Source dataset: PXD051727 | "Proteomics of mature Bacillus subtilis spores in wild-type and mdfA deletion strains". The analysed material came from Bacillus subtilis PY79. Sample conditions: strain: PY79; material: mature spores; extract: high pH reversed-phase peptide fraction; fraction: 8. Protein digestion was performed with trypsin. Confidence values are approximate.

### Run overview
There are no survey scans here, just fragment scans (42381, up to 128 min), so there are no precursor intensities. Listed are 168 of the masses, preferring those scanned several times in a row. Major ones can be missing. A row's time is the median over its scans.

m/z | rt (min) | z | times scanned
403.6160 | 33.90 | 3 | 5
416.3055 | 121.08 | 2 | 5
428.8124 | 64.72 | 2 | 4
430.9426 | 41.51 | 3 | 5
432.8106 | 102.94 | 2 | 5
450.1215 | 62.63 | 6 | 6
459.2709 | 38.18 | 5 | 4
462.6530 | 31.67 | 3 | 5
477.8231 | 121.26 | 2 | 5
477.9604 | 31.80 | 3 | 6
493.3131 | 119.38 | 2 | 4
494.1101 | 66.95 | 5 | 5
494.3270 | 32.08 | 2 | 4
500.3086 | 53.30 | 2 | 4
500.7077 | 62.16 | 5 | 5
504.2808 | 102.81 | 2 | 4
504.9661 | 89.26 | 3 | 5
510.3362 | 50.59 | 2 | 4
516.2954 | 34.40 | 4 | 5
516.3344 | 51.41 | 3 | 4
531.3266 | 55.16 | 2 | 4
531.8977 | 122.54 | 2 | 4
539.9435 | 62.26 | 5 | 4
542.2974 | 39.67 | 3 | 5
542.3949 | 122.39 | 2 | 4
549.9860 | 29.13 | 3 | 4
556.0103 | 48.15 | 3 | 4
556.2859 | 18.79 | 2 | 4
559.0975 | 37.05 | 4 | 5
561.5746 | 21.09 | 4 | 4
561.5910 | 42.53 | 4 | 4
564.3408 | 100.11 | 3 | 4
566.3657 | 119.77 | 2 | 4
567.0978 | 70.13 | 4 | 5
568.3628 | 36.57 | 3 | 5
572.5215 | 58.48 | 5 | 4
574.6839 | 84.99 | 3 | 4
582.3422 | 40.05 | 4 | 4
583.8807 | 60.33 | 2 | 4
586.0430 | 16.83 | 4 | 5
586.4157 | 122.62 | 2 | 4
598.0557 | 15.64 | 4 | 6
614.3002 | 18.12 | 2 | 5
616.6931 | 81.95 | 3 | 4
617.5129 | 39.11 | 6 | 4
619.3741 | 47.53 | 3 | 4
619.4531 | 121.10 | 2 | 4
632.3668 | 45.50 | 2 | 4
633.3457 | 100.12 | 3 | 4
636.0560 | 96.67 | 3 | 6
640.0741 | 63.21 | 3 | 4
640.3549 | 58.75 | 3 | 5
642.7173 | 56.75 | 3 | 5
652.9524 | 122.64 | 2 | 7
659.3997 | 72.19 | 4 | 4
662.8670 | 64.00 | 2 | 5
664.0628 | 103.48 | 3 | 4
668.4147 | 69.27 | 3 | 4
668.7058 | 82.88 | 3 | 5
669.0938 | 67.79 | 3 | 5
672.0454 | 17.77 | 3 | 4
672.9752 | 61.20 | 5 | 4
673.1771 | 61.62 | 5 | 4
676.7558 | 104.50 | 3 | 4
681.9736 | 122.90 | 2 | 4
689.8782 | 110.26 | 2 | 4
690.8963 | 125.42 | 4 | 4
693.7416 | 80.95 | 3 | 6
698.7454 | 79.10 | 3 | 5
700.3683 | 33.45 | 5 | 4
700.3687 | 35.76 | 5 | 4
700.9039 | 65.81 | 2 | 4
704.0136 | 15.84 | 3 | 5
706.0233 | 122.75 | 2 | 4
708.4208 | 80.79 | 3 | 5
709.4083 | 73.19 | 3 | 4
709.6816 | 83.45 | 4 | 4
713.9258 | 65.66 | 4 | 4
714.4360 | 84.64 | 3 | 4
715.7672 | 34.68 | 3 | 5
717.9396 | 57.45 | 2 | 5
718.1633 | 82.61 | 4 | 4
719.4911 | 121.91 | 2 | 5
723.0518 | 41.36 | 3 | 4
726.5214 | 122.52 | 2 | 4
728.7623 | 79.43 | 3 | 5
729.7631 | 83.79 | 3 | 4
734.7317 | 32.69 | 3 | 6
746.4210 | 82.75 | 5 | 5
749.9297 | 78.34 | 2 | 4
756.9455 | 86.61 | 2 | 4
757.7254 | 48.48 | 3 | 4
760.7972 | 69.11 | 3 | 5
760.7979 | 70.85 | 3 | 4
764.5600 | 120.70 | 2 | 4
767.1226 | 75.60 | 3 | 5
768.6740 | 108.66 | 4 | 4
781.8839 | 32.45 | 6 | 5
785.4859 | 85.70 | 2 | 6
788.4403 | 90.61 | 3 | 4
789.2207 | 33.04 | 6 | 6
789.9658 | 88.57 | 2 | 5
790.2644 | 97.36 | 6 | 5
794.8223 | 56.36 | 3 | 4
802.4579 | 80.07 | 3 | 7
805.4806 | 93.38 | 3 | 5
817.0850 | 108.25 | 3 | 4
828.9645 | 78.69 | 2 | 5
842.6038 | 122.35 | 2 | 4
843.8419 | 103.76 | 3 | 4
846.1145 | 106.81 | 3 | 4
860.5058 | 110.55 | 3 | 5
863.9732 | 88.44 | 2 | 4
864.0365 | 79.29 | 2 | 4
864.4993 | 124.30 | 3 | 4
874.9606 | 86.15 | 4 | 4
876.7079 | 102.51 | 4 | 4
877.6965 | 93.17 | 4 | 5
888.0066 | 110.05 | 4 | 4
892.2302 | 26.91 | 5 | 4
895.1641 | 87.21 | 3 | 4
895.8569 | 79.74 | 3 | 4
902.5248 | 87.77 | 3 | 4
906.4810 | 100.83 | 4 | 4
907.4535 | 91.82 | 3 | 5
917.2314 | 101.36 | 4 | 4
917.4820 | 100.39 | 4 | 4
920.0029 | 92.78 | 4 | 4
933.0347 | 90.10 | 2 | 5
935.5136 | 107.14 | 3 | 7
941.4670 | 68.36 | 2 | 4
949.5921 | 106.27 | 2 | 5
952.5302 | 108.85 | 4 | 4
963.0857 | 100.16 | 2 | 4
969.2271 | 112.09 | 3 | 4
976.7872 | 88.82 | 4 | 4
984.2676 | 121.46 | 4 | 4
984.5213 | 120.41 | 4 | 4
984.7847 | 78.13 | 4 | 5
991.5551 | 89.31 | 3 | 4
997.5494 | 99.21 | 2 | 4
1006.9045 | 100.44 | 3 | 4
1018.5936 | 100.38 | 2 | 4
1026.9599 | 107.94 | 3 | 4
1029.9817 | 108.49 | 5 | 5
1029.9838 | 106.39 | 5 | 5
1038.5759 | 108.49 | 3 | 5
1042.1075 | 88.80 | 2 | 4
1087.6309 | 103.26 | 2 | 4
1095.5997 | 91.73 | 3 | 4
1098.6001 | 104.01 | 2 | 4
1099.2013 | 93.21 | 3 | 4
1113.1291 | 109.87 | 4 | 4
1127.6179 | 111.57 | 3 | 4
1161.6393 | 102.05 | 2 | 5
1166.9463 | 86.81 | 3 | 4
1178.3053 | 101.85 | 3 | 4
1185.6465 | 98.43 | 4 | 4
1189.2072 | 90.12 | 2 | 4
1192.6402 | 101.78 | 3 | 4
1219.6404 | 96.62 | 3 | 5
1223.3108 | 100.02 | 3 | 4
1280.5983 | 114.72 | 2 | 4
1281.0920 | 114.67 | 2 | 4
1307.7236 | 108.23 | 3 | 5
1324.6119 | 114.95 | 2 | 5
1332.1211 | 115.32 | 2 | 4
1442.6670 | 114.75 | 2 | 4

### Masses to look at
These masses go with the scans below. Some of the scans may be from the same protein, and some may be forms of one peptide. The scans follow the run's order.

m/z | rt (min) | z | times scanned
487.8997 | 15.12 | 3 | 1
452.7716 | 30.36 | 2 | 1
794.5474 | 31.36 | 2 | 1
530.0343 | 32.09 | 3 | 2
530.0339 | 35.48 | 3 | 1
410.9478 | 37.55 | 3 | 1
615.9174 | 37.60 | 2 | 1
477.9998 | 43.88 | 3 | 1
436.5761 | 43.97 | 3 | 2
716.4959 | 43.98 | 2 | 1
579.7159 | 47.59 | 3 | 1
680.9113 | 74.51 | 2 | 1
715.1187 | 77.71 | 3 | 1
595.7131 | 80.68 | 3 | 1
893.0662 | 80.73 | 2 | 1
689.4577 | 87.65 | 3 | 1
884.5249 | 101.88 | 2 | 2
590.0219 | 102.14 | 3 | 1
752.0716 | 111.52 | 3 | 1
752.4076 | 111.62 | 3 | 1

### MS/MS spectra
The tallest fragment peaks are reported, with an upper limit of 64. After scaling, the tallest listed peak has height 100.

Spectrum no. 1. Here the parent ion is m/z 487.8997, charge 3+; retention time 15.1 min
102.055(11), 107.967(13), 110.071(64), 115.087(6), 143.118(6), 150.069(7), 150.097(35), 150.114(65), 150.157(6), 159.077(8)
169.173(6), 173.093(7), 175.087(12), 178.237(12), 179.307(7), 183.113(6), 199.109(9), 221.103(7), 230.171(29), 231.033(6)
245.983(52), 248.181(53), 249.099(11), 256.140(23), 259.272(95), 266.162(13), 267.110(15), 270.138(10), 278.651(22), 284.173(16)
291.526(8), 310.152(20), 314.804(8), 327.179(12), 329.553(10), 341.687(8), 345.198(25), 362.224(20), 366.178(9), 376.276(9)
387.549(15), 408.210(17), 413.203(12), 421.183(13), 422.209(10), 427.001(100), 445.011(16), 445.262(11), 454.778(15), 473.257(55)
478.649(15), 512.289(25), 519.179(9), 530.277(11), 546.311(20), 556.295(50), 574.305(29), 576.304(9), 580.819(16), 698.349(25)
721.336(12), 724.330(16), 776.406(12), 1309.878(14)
Proposed sequence: not identified

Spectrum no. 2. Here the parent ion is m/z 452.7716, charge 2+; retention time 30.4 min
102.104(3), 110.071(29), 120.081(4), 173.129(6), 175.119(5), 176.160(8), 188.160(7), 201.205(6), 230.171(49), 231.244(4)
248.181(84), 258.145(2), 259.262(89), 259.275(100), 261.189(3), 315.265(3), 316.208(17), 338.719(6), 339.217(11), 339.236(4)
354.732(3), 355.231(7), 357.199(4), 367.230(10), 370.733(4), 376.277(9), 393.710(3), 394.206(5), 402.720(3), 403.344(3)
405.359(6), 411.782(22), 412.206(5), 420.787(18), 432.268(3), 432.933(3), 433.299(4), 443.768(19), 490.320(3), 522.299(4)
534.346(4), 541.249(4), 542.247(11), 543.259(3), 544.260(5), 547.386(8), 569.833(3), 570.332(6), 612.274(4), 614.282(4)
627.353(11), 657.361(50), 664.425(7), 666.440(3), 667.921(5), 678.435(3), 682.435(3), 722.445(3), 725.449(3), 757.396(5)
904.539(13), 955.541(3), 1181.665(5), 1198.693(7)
Proposed sequence: unassigned

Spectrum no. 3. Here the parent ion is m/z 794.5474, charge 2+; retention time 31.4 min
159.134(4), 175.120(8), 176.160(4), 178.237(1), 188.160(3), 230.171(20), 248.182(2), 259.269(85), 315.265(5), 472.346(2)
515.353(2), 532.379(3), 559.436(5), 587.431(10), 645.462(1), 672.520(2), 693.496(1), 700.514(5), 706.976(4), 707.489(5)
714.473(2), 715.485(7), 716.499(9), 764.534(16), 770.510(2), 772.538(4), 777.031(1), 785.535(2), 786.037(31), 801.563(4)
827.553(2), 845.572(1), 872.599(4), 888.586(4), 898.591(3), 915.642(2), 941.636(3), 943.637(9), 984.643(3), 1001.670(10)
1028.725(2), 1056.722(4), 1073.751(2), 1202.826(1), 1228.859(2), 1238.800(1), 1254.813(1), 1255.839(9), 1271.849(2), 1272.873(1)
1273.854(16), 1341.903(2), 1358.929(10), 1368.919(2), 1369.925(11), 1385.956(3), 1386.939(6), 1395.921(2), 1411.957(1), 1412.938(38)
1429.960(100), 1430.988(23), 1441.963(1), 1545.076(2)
Proposed sequence: [TMT6plex]-K[TMT6plex]LTAAIK[TMT6plex]R, high
Assignments:
175.120: y1
230.171: intact tag
515.353: y2-NH3
532.379: y2
559.436: a1
587.431: b1
645.462: y3
672.520: a2
700.514: b2
707.489: b7++
716.499: y4
770.510: y5-NH3
786.037: precursor-NH3++
801.563: b3
872.599: b4
888.586: y6
915.642: a5
943.637: b5
984.643: y7-NH3
1001.670: y7
1028.725: a6
1056.722: b6

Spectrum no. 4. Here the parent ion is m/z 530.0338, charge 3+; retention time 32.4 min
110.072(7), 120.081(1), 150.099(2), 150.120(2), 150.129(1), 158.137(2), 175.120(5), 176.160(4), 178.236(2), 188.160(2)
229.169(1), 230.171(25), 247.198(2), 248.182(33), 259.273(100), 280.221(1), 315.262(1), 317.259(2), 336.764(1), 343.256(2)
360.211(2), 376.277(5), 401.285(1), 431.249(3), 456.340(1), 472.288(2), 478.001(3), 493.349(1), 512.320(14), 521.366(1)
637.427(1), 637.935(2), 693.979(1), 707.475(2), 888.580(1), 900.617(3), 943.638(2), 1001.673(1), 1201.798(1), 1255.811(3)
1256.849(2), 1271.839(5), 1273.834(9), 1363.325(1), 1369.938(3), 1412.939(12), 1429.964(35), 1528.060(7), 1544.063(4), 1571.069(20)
Same neutral mass as scan 3, in a different charge state. The peaks in common include scan 3's b5, y1, y6 and y7.
Proposed sequence: [TMT6plex]-K[TMT6plex]LTAAIK[TMT6plex]R, fairly high
Assignments:
175.120: y1
230.171: intact tag
401.285: b3++
888.580: y6
943.638: b5
1001.673: y7

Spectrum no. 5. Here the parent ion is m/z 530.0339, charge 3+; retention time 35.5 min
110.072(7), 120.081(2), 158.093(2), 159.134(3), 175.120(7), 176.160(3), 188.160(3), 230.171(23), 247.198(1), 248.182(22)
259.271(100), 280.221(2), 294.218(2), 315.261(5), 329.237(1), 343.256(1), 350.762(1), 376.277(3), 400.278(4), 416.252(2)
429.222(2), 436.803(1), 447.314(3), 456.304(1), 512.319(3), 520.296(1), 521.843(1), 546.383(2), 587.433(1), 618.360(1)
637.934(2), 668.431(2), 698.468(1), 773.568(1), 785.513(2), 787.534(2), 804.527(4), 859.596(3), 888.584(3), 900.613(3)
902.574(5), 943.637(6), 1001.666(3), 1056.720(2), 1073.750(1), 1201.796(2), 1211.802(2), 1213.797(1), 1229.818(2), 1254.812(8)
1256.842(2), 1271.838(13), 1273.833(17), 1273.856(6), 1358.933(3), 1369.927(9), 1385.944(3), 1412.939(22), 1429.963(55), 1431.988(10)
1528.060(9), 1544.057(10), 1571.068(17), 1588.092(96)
The same precursor as scan 4, but 3 min later. Recurring here: scan 4's b5, y1, y6 and y7.
Proposed sequence: [TMT6plex]-K[TMT6plex]LTAAIK[TMT6plex]R, fairly high
Assignments:
158.093: y1-NH3
175.120: y1
230.171: intact tag
294.218: b1++
350.762: b2++
436.803: b4++
587.433: b1
773.568: a3
787.534: y5
888.584: y6
943.637: b5
1001.666: y7
1056.720: b6
1588.092: precursor

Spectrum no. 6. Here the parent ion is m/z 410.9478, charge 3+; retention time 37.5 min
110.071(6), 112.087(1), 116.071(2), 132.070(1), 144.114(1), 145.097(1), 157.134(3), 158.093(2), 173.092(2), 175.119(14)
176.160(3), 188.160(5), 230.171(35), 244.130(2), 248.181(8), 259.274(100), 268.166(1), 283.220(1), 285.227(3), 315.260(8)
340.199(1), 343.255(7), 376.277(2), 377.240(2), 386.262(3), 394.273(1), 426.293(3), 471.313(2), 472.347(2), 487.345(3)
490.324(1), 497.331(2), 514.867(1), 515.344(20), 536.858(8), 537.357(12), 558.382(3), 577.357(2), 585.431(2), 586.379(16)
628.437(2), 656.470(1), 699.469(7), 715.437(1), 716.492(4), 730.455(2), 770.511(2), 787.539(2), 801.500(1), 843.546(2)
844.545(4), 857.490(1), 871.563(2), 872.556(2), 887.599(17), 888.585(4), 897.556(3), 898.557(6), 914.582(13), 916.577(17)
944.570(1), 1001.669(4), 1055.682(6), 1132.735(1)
Relative to scan 4, this peptide measures about 357.26 Da lighter. Shared peaks include that scan's y1 and y6. Moved by the same mass: scan 4's b5 to 586.379 (b4 here).
Proposed sequence: [TMT6plex]-LTAAIK[TMT6plex]R, high
Assignments:
112.087: Imm-R-NH3
158.093: y1-NH3
175.119: y1
230.171: intact tag
244.130: int TAA
315.260: a1
343.255: b1
394.273: y5++
426.293: b2-H2O
487.345: a3
497.331: b3-H2O
515.344: b3
558.382: a4
586.379: b4
628.437: y3-NH3
699.469: b5
716.492: y4
770.511: y5-NH3
787.539: y5
871.563: y6-NH3
888.585: y6

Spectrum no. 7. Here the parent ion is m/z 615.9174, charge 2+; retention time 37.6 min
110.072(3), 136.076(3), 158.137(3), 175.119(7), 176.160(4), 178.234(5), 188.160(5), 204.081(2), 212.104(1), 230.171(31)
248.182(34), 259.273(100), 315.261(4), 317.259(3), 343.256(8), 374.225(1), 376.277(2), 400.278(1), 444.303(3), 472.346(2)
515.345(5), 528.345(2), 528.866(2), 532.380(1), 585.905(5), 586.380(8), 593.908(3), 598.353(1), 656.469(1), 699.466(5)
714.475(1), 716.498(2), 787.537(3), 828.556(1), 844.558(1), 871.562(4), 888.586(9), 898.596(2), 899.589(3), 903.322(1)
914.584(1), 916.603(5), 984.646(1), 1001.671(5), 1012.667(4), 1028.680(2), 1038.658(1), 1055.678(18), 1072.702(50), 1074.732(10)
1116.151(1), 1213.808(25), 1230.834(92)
The same neutral mass as scan 6, at another charge and at about the same time. Shared peaks include scan 6's b1, b3, b4, b5, y1, y4, y5 and y6.
Proposed sequence: [TMT6plex]-LTAAIK[TMT6plex]R, fairly high
Assignments:
175.119: y1
230.171: intact tag
315.261: a1
343.256: b1
444.303: b2
515.345: b3
528.866: b6++
532.380: y2
586.380: b4
699.466: b5
716.498: y4
787.537: y5
871.562: y6-NH3
888.586: y6
1230.834: precursor

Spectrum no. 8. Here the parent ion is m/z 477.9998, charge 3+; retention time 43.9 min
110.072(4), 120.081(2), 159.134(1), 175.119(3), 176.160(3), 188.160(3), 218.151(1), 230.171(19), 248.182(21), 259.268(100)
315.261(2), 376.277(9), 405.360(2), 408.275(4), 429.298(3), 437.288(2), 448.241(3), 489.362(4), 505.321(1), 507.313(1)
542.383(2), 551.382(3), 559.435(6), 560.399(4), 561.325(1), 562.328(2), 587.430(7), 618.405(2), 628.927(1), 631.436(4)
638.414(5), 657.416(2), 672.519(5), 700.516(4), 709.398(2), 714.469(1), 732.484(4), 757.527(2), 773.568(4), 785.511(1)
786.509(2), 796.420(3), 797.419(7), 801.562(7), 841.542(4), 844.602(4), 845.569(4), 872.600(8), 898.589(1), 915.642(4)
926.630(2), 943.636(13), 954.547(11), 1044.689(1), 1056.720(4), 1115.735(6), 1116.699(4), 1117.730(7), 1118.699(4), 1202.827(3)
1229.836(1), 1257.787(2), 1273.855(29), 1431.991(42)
Compared with scan 4, the neutral mass is about 156.10 Da lighter. Recurring here: scan 4's b5. Shifted by that mass: that scan's y6 to 732.484 (y5 here), y7 to 845.569 (y6 here).
Proposed sequence: [TMT6plex]-K[TMT6plex]LTAAIK[TMT6plex], high
Assignments:
230.171: intact tag
376.277: y1
489.362: y2
559.435: a1
560.399: y3
587.430: b1
631.436: y4
672.519: a2
700.516: b2
714.469: y5-H2O
732.484: y5
773.568: a3
801.562: b3
844.602: a4
845.569: y6
872.600: b4
915.642: a5
943.636: b5
1056.720: b6
1431.991: precursor

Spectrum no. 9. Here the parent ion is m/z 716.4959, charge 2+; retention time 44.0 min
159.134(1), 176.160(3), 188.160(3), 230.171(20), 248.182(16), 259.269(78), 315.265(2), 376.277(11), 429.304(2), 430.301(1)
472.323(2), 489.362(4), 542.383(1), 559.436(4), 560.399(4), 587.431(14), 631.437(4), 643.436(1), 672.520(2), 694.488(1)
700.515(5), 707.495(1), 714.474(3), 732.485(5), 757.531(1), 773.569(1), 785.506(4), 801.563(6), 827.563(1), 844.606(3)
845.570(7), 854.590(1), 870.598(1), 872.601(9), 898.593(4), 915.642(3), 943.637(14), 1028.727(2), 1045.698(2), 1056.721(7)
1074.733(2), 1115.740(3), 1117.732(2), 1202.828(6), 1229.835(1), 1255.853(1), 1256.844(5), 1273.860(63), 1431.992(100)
The same neutral mass as scan 8, in a different charge state and at about the same time. Shared peaks include that scan's b5, b6, y1, y2, y3, y4, y5 and y6.
Proposed sequence: [TMT6plex]-K[TMT6plex]LTAAIK[TMT6plex], high
Assignments:
230.171: intact tag
376.277: y1
472.323: b5++
489.362: y2
559.436: a1
560.399: y3
587.431: b1
631.437: y4
672.520: a2
700.515: b2
707.495: precursor-H2O++
714.474: y5-H2O
732.485: y5
773.569: a3
801.563: b3
827.563: y6-H2O
844.606: a4
845.570: y6
854.590: b4-H2O
872.601: b4
915.642: a5
943.637: b5
1028.727: a6
1056.721: b6
1431.992: precursor

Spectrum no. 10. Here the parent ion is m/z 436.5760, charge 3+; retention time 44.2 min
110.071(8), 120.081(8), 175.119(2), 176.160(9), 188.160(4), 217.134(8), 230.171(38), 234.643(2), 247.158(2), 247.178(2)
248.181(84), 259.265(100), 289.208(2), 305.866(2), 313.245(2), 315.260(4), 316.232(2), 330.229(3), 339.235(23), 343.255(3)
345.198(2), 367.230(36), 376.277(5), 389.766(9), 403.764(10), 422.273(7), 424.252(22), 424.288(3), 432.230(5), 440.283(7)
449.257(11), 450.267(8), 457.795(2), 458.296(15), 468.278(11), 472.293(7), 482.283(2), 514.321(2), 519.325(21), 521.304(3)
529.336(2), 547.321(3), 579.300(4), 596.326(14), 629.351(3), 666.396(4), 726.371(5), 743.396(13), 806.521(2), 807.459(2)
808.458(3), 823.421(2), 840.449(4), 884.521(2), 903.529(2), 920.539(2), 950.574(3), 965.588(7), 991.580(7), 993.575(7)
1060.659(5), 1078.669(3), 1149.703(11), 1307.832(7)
Proposed sequence: no peptide assigned

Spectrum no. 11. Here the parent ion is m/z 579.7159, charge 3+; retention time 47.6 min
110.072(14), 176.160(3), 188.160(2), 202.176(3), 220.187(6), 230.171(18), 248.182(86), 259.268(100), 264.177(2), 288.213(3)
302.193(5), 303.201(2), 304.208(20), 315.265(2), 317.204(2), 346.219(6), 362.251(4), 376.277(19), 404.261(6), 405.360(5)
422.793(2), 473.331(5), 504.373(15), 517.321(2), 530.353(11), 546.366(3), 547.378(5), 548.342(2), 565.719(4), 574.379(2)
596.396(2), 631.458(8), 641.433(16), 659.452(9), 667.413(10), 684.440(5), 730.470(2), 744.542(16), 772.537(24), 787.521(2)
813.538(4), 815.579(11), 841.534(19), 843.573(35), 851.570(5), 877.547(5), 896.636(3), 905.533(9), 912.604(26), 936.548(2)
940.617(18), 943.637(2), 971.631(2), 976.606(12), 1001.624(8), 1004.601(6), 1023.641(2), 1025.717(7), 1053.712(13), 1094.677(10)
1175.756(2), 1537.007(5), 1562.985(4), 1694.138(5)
Proposed sequence: not identified

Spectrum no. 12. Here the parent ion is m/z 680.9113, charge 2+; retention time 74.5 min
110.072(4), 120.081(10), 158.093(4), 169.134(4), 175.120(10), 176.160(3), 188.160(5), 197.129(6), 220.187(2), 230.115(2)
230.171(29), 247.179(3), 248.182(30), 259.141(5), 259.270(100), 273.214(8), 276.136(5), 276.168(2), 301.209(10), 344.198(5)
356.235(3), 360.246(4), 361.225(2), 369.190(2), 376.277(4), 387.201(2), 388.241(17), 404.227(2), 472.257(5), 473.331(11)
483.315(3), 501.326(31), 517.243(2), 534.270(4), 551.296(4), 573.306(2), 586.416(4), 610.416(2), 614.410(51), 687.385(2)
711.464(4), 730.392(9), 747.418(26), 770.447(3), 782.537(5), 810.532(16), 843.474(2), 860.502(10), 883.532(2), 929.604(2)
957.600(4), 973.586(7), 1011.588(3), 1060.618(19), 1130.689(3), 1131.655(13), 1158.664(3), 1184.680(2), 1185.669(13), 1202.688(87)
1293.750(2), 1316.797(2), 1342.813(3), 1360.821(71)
Proposed sequence: [TMT6plex]-ASLLPVFQTR, high
Assignments:
120.081: Imm-F
158.093: y1-NH3
175.120: y1
230.171: intact tag
259.141: y2-NH3
273.214: a1
276.168: y2
301.209: b1
344.198: int PVF
360.246: a2
387.201: y3-NH3
388.241: b2
404.227: y3
472.257: int PVFQ
473.331: a3
483.315: b3-H2O
501.326: b3
534.270: y4-NH3
551.296: y4
573.306: int PVFQT
586.416: a4
614.410: b4
711.464: b5
730.392: y6-NH3
747.418: y6
782.537: a6
810.532: b6
843.474: y7-NH3
860.502: y7
929.604: a7
957.600: b7
973.586: y8
1060.618: y9
1360.821: precursor

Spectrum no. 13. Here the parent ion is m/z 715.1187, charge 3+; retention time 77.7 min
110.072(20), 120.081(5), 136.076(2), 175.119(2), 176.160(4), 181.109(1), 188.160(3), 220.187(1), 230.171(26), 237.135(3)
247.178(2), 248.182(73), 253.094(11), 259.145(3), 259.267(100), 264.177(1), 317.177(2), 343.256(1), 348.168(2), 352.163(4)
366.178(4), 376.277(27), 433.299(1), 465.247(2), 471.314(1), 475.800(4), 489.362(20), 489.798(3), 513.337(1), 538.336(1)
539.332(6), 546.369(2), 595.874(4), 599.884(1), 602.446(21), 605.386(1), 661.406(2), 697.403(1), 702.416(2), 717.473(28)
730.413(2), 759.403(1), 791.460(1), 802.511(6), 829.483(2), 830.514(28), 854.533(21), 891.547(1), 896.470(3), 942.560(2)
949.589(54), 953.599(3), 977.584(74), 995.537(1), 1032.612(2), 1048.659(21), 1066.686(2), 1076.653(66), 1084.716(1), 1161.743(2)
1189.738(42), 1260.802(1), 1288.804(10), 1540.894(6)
Proposed sequence: none found

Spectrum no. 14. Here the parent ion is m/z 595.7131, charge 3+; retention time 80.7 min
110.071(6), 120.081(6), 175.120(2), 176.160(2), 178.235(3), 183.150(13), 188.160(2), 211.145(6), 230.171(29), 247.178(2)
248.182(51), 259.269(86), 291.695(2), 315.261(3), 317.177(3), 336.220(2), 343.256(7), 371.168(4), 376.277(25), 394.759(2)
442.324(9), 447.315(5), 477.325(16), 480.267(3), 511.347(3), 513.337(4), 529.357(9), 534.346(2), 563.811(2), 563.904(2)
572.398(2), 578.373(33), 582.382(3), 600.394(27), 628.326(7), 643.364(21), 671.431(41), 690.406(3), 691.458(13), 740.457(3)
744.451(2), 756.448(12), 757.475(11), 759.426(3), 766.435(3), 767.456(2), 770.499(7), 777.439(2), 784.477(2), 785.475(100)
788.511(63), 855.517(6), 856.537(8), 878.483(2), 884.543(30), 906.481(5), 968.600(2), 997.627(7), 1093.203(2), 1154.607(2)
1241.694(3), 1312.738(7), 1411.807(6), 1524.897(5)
Proposed sequence: [TMT6plex]-LVSAANVLPLTTK[TMT6plex], high
Assignments:
183.150: int LP-CO
211.145: int LP
230.171: intact tag
315.261: a1
343.256: b1
376.277: y1
394.759: y5++
442.324: b2
477.325: y2
511.347: b3-H2O
529.357: b3
572.398: a4
578.373: y3
582.382: b4-H2O
600.394: b4
671.431: b5
691.458: y4
757.475: a6
770.499: y5-H2O
785.475: b6
788.511: y5
884.543: b7
997.627: b8
Further peaks fit a co-eluting peptide: [TMT6plex]-ANLDLVLVAANAK[TMT6plex]PPVC[Carbamidomethyl]R, 4+, precursor 595.60. Ions: y1 175.120, y5 628.326, b4 643.364, b5 756.448, b6 855.517, b7 968.600, y10 1312.738, y11 1411.807, y12 1524.897

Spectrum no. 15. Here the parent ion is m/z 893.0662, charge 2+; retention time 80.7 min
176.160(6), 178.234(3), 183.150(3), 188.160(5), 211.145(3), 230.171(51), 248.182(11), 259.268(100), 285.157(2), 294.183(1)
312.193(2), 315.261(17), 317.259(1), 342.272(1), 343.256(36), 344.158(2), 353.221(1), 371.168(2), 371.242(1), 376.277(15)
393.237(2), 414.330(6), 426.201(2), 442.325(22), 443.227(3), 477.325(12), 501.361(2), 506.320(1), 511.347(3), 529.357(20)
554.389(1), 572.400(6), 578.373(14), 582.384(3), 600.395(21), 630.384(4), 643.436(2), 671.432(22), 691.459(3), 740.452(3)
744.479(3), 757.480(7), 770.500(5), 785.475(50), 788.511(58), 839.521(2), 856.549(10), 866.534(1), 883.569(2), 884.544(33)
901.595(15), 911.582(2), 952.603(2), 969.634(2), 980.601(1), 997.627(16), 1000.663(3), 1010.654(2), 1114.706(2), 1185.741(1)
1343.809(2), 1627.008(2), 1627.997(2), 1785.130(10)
Same neutral mass as scan 14, in a different charge state and at about the same time. Shared peaks include that scan's b6, b7, b8, y1, y2, y3, y4 and y5.
Proposed sequence: [TMT6plex]-LVSAANVLPLTTK[TMT6plex], high
Assignments:
183.150: int LP-CO
211.145: int LP
230.171: intact tag
285.157: int ANV
294.183: int PLT-H2O
312.193: int PLT
315.261: a1
343.256: b1
344.158: int SAAN
376.277: y1
414.330: a2
442.325: b2
477.325: y2
501.361: a3
511.347: b3-H2O
529.357: b3
572.400: a4
578.373: y3
582.384: b4-H2O
600.395: b4
643.436: a5
671.432: b5
691.459: y4
757.480: a6
770.500: y5-H2O
785.475: b6
788.511: y5
856.549: a7
866.534: b7-H2O
884.544: b7
901.595: y6
969.634: a8
980.601: b8-NH3
997.627: b8
1000.663: y7
1114.706: y8
1185.741: y9
1343.809: y11
1785.130: precursor

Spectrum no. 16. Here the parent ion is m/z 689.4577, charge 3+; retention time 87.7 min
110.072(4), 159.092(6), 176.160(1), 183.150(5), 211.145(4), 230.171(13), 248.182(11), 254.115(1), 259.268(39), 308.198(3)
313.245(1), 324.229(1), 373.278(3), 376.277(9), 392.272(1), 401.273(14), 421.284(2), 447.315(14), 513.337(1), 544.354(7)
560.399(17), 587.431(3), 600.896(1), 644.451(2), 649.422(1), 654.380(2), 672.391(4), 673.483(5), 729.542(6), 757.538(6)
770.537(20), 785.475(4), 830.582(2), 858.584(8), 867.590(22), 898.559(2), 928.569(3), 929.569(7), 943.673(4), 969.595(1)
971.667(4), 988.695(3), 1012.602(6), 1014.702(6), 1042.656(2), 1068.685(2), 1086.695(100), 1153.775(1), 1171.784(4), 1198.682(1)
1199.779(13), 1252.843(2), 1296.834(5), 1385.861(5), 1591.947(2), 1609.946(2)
Proposed sequence: [TMT6plex]-K[TMT6plex]GITLDLPPIIAK[TMT6plex], high
Assignments:
183.150: int LP-CO
211.145: int LP
230.171: intact tag
308.198: int LPP
324.229: int PII
376.277: y1
421.284: b4-NH3++
447.315: y2
560.399: y3
587.431: b1
644.451: b2
673.483: y4
729.542: a3
757.538: b3
770.537: y5
858.584: b4
867.590: y6
943.673: a5
971.667: b5
1068.685: b6-H2O
1086.695: b6
1171.784: a7
1199.779: b7
1296.834: b8

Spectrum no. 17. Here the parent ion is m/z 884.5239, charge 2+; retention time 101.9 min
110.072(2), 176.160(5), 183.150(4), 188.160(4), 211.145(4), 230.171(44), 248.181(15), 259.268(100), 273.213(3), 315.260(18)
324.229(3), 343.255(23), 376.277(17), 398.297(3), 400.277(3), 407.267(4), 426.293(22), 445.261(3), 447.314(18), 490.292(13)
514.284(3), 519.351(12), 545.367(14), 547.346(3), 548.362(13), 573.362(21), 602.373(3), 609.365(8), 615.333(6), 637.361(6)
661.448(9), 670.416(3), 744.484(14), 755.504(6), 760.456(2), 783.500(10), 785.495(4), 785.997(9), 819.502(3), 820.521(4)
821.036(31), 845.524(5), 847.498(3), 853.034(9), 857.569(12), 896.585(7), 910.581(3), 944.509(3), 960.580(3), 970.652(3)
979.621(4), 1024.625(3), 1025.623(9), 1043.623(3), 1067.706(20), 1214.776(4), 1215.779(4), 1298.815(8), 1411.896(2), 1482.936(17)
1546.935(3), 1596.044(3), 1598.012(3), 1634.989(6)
Proposed sequence: [TMT6plex]-LM[Oxidation]FPILM[Oxidation]LTAK[TMT6plex], fairly high
Assignments:
230.171: intact tag
315.260: a1
324.229: int PIL
343.255: b1
376.277: y1
426.293: b2-CH4SO
447.314: y2
490.292: b2
548.362: y3
573.362: b3-CH4SO
609.365: a3
637.361: b3
661.448: y4
670.416: b4-CH4SO
744.484: y5-CH4SO
783.500: b5-CH4SO
819.502: a5
847.498: b5
857.569: y6-CH4SO
896.585: b6-CH4SO
960.580: b6
970.652: y7-CH4SO
1043.623: b7-CH4SO
1067.706: y8-CH4SO
1214.776: y9-CH4SO
1215.779: y9-CH4SO isotope

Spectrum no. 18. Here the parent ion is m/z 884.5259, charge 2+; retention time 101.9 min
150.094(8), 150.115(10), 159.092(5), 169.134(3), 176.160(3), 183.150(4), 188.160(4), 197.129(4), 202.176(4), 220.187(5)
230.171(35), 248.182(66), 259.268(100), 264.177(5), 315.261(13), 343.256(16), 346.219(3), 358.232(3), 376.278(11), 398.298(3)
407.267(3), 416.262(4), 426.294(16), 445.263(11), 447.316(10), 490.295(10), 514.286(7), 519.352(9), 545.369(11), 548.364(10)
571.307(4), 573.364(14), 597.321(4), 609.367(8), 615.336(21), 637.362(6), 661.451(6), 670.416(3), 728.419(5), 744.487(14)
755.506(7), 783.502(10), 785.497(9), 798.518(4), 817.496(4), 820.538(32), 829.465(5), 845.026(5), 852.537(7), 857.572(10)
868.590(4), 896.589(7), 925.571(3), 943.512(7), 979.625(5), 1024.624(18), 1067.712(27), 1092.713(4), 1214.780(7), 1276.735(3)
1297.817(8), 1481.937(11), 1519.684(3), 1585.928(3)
Same precursor as scan 17 and at about the same time. The peaks in common include that scan's b1, b2, b3, y1, y2, y3 and y4.
Proposed sequence: [TMT6plex]-LM[Oxidation]FPILM[Oxidation]LTAK[TMT6plex], fairly high
Assignments:
230.171: intact tag
315.261: a1
343.256: b1
376.278: y1
426.294: b2-CH4SO
447.316: y2
490.295: b2
548.364: y3
573.364: b3-CH4SO
609.367: a3
637.362: b3
661.451: y4
670.416: b4-CH4SO
744.487: y5-CH4SO
783.502: b5-CH4SO
852.537: precursor-CH4SO++
857.572: y6-CH4SO
896.589: b6-CH4SO
1067.712: y8-CH4SO
1214.780: y9-CH4SO

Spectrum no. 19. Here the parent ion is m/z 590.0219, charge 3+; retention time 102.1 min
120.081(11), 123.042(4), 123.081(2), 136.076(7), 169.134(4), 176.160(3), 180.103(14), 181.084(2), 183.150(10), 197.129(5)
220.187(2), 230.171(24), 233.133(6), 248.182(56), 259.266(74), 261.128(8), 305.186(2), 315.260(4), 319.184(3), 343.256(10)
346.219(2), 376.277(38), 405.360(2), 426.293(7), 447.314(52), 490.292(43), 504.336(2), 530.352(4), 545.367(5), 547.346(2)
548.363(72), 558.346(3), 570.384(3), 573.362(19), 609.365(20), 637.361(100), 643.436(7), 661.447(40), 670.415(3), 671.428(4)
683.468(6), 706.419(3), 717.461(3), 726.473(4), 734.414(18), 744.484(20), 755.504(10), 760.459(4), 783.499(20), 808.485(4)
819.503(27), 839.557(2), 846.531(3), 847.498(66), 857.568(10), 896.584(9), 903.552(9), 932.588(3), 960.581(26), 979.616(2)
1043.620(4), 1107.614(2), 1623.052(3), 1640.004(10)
The same neutral mass as scan 18, at another charge and at about the same time. Shared peaks include that scan's b1, b2, b3, y1, y2, y3 and y4.
Proposed sequence: [TMT6plex]-LM[Oxidation]FPILM[Oxidation]LTAK[TMT6plex], high
Assignments:
120.081: Imm-F
230.171: intact tag
233.133: int LM[Oxidation]-CO
261.128: int LM[Oxidation]
315.260: a1
343.256: b1
376.277: y1
426.293: b2-CH4SO
447.314: y2
490.292: b2
530.352: y3-H2O
548.363: y3
573.362: b3-CH4SO
609.365: a3
637.361: b3
643.436: y4-H2O
661.447: y4
670.415: b4-CH4SO
706.419: a4
734.414: b4
744.484: y5-CH4SO
783.499: b5-CH4SO
808.485: y5
819.503: a5
847.498: b5
857.568: y6-CH4SO
896.584: b6-CH4SO
903.552: y6-H2O
932.588: a6
960.581: b6
1043.620: b7-CH4SO
1107.614: b7

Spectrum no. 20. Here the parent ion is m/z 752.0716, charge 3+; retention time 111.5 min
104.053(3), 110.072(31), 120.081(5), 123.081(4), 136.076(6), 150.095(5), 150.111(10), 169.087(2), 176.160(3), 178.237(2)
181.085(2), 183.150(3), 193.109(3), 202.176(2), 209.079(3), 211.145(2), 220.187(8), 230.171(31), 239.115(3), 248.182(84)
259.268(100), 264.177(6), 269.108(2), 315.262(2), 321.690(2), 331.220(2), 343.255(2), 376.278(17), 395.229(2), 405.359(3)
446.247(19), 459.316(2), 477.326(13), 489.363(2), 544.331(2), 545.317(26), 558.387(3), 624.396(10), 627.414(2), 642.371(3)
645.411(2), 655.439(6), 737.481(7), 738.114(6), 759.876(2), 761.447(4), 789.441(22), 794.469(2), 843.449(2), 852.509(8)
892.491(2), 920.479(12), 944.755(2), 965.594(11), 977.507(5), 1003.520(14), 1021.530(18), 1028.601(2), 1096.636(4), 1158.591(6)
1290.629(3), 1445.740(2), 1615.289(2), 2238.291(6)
Proposed sequence: [TMT6plex]-TDVPFMTHMLDLFTK[TMT6plex], high
Assignments:
104.053: Imm-M
110.072: Imm-H
120.081: Imm-F
230.171: intact tag
331.220: b1
376.278: y1
446.247: b2
459.316: y2-H2O
477.326: y2
545.317: b3
624.396: y3
642.371: b4
737.481: y4
761.447: a5
789.441: b5
852.509: y5
892.491: a6
920.479: b6
965.594: y6
1003.520: b7-H2O
1021.530: b7
1096.636: y7
1158.591: b8

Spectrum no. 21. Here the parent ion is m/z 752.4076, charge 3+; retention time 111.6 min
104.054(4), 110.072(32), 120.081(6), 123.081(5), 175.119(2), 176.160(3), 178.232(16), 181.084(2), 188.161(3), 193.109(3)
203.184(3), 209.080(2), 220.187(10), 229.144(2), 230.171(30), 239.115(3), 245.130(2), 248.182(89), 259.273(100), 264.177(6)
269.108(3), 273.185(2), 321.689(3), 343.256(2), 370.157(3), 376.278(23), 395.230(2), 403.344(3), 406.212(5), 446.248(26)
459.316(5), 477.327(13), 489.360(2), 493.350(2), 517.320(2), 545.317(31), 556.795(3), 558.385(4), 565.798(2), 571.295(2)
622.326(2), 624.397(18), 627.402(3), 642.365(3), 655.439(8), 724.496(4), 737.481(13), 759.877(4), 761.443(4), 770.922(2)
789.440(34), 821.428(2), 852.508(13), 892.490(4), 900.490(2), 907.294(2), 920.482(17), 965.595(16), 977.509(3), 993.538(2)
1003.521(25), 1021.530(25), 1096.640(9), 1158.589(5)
Proposed sequence: [TMT6plex]-TDVPFMTHMLDLFTK[TMT6plex] picked at isotope +1, high
Assignments:
104.054: Imm-M
110.072: Imm-H
120.081: Imm-F
230.171: intact tag
239.115: int TH
245.130: int PF
269.108: int HM
370.157: int MTH
376.278: y1
446.248: b2
459.316: y2-H2O
477.327: y2
517.320: a3
545.317: b3
624.397: y3
642.365: b4
737.481: y4
761.443: a5
789.440: b5
852.508: y5
892.490: a6
920.482: b6
965.595: y6
993.538: a7
1003.521: b7-H2O
1021.530: b7
1096.640: y7
1158.589: b8

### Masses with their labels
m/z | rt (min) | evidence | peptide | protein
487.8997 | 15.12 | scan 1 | unlabelled | -
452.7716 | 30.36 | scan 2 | unlabelled | -
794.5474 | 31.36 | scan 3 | [TMT6plex]-K[TMT6plex]LTAAIK[TMT6plex]R | rpsR
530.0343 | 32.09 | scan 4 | [TMT6plex]-K[TMT6plex]LTAAIK[TMT6plex]R | rpsR
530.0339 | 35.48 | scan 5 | [TMT6plex]-K[TMT6plex]LTAAIK[TMT6plex]R | rpsR
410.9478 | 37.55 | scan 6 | [TMT6plex]-LTAAIK[TMT6plex]R | rpsR
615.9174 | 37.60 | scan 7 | [TMT6plex]-LTAAIK[TMT6plex]R | rpsR
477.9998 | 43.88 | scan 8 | [TMT6plex]-K[TMT6plex]LTAAIK[TMT6plex] | rpsR
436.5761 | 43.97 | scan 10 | unlabelled | -
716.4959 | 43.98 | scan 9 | [TMT6plex]-K[TMT6plex]LTAAIK[TMT6plex] | rpsR
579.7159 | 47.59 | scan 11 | unlabelled | -
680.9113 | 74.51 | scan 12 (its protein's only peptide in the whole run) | [TMT6plex]-ASLLPVFQTR | ypoC (rests on one peptide)
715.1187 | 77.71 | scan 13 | unlabelled | -
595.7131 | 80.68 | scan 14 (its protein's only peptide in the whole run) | [TMT6plex]-LVSAANVLPLTTK[TMT6plex] | cdaS (rests on one peptide)
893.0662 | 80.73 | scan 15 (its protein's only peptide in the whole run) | [TMT6plex]-LVSAANVLPLTTK[TMT6plex] | cdaS (rests on one peptide)
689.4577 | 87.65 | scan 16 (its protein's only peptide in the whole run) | [TMT6plex]-K[TMT6plex]GITLDLPPIIAK[TMT6plex] | ytpQ (rests on one peptide)
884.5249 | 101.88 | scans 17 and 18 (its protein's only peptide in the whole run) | [TMT6plex]-LM[Oxidation]FPILM[Oxidation]LTAK[TMT6plex] | phoP (rests on one peptide)
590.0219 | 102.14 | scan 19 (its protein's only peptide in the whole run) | [TMT6plex]-LM[Oxidation]FPILM[Oxidation]LTAK[TMT6plex] | phoP (rests on one peptide)
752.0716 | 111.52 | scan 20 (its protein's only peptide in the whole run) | [TMT6plex]-TDVPFMTHMLDLFTK[TMT6plex] | hisB (rests on one peptide)
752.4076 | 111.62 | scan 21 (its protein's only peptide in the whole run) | [TMT6plex]-TDVPFMTHMLDLFTK[TMT6plex] picked at isotope +1 | hisB (rests on one peptide)

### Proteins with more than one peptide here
- Scans 3, 4, 5, 6, 7, 8 and 9: 3 peptides of Small ribosomal subunit protein bS18 (rpsR, P21475). These scans cover residues 59-66 of its 79 residues.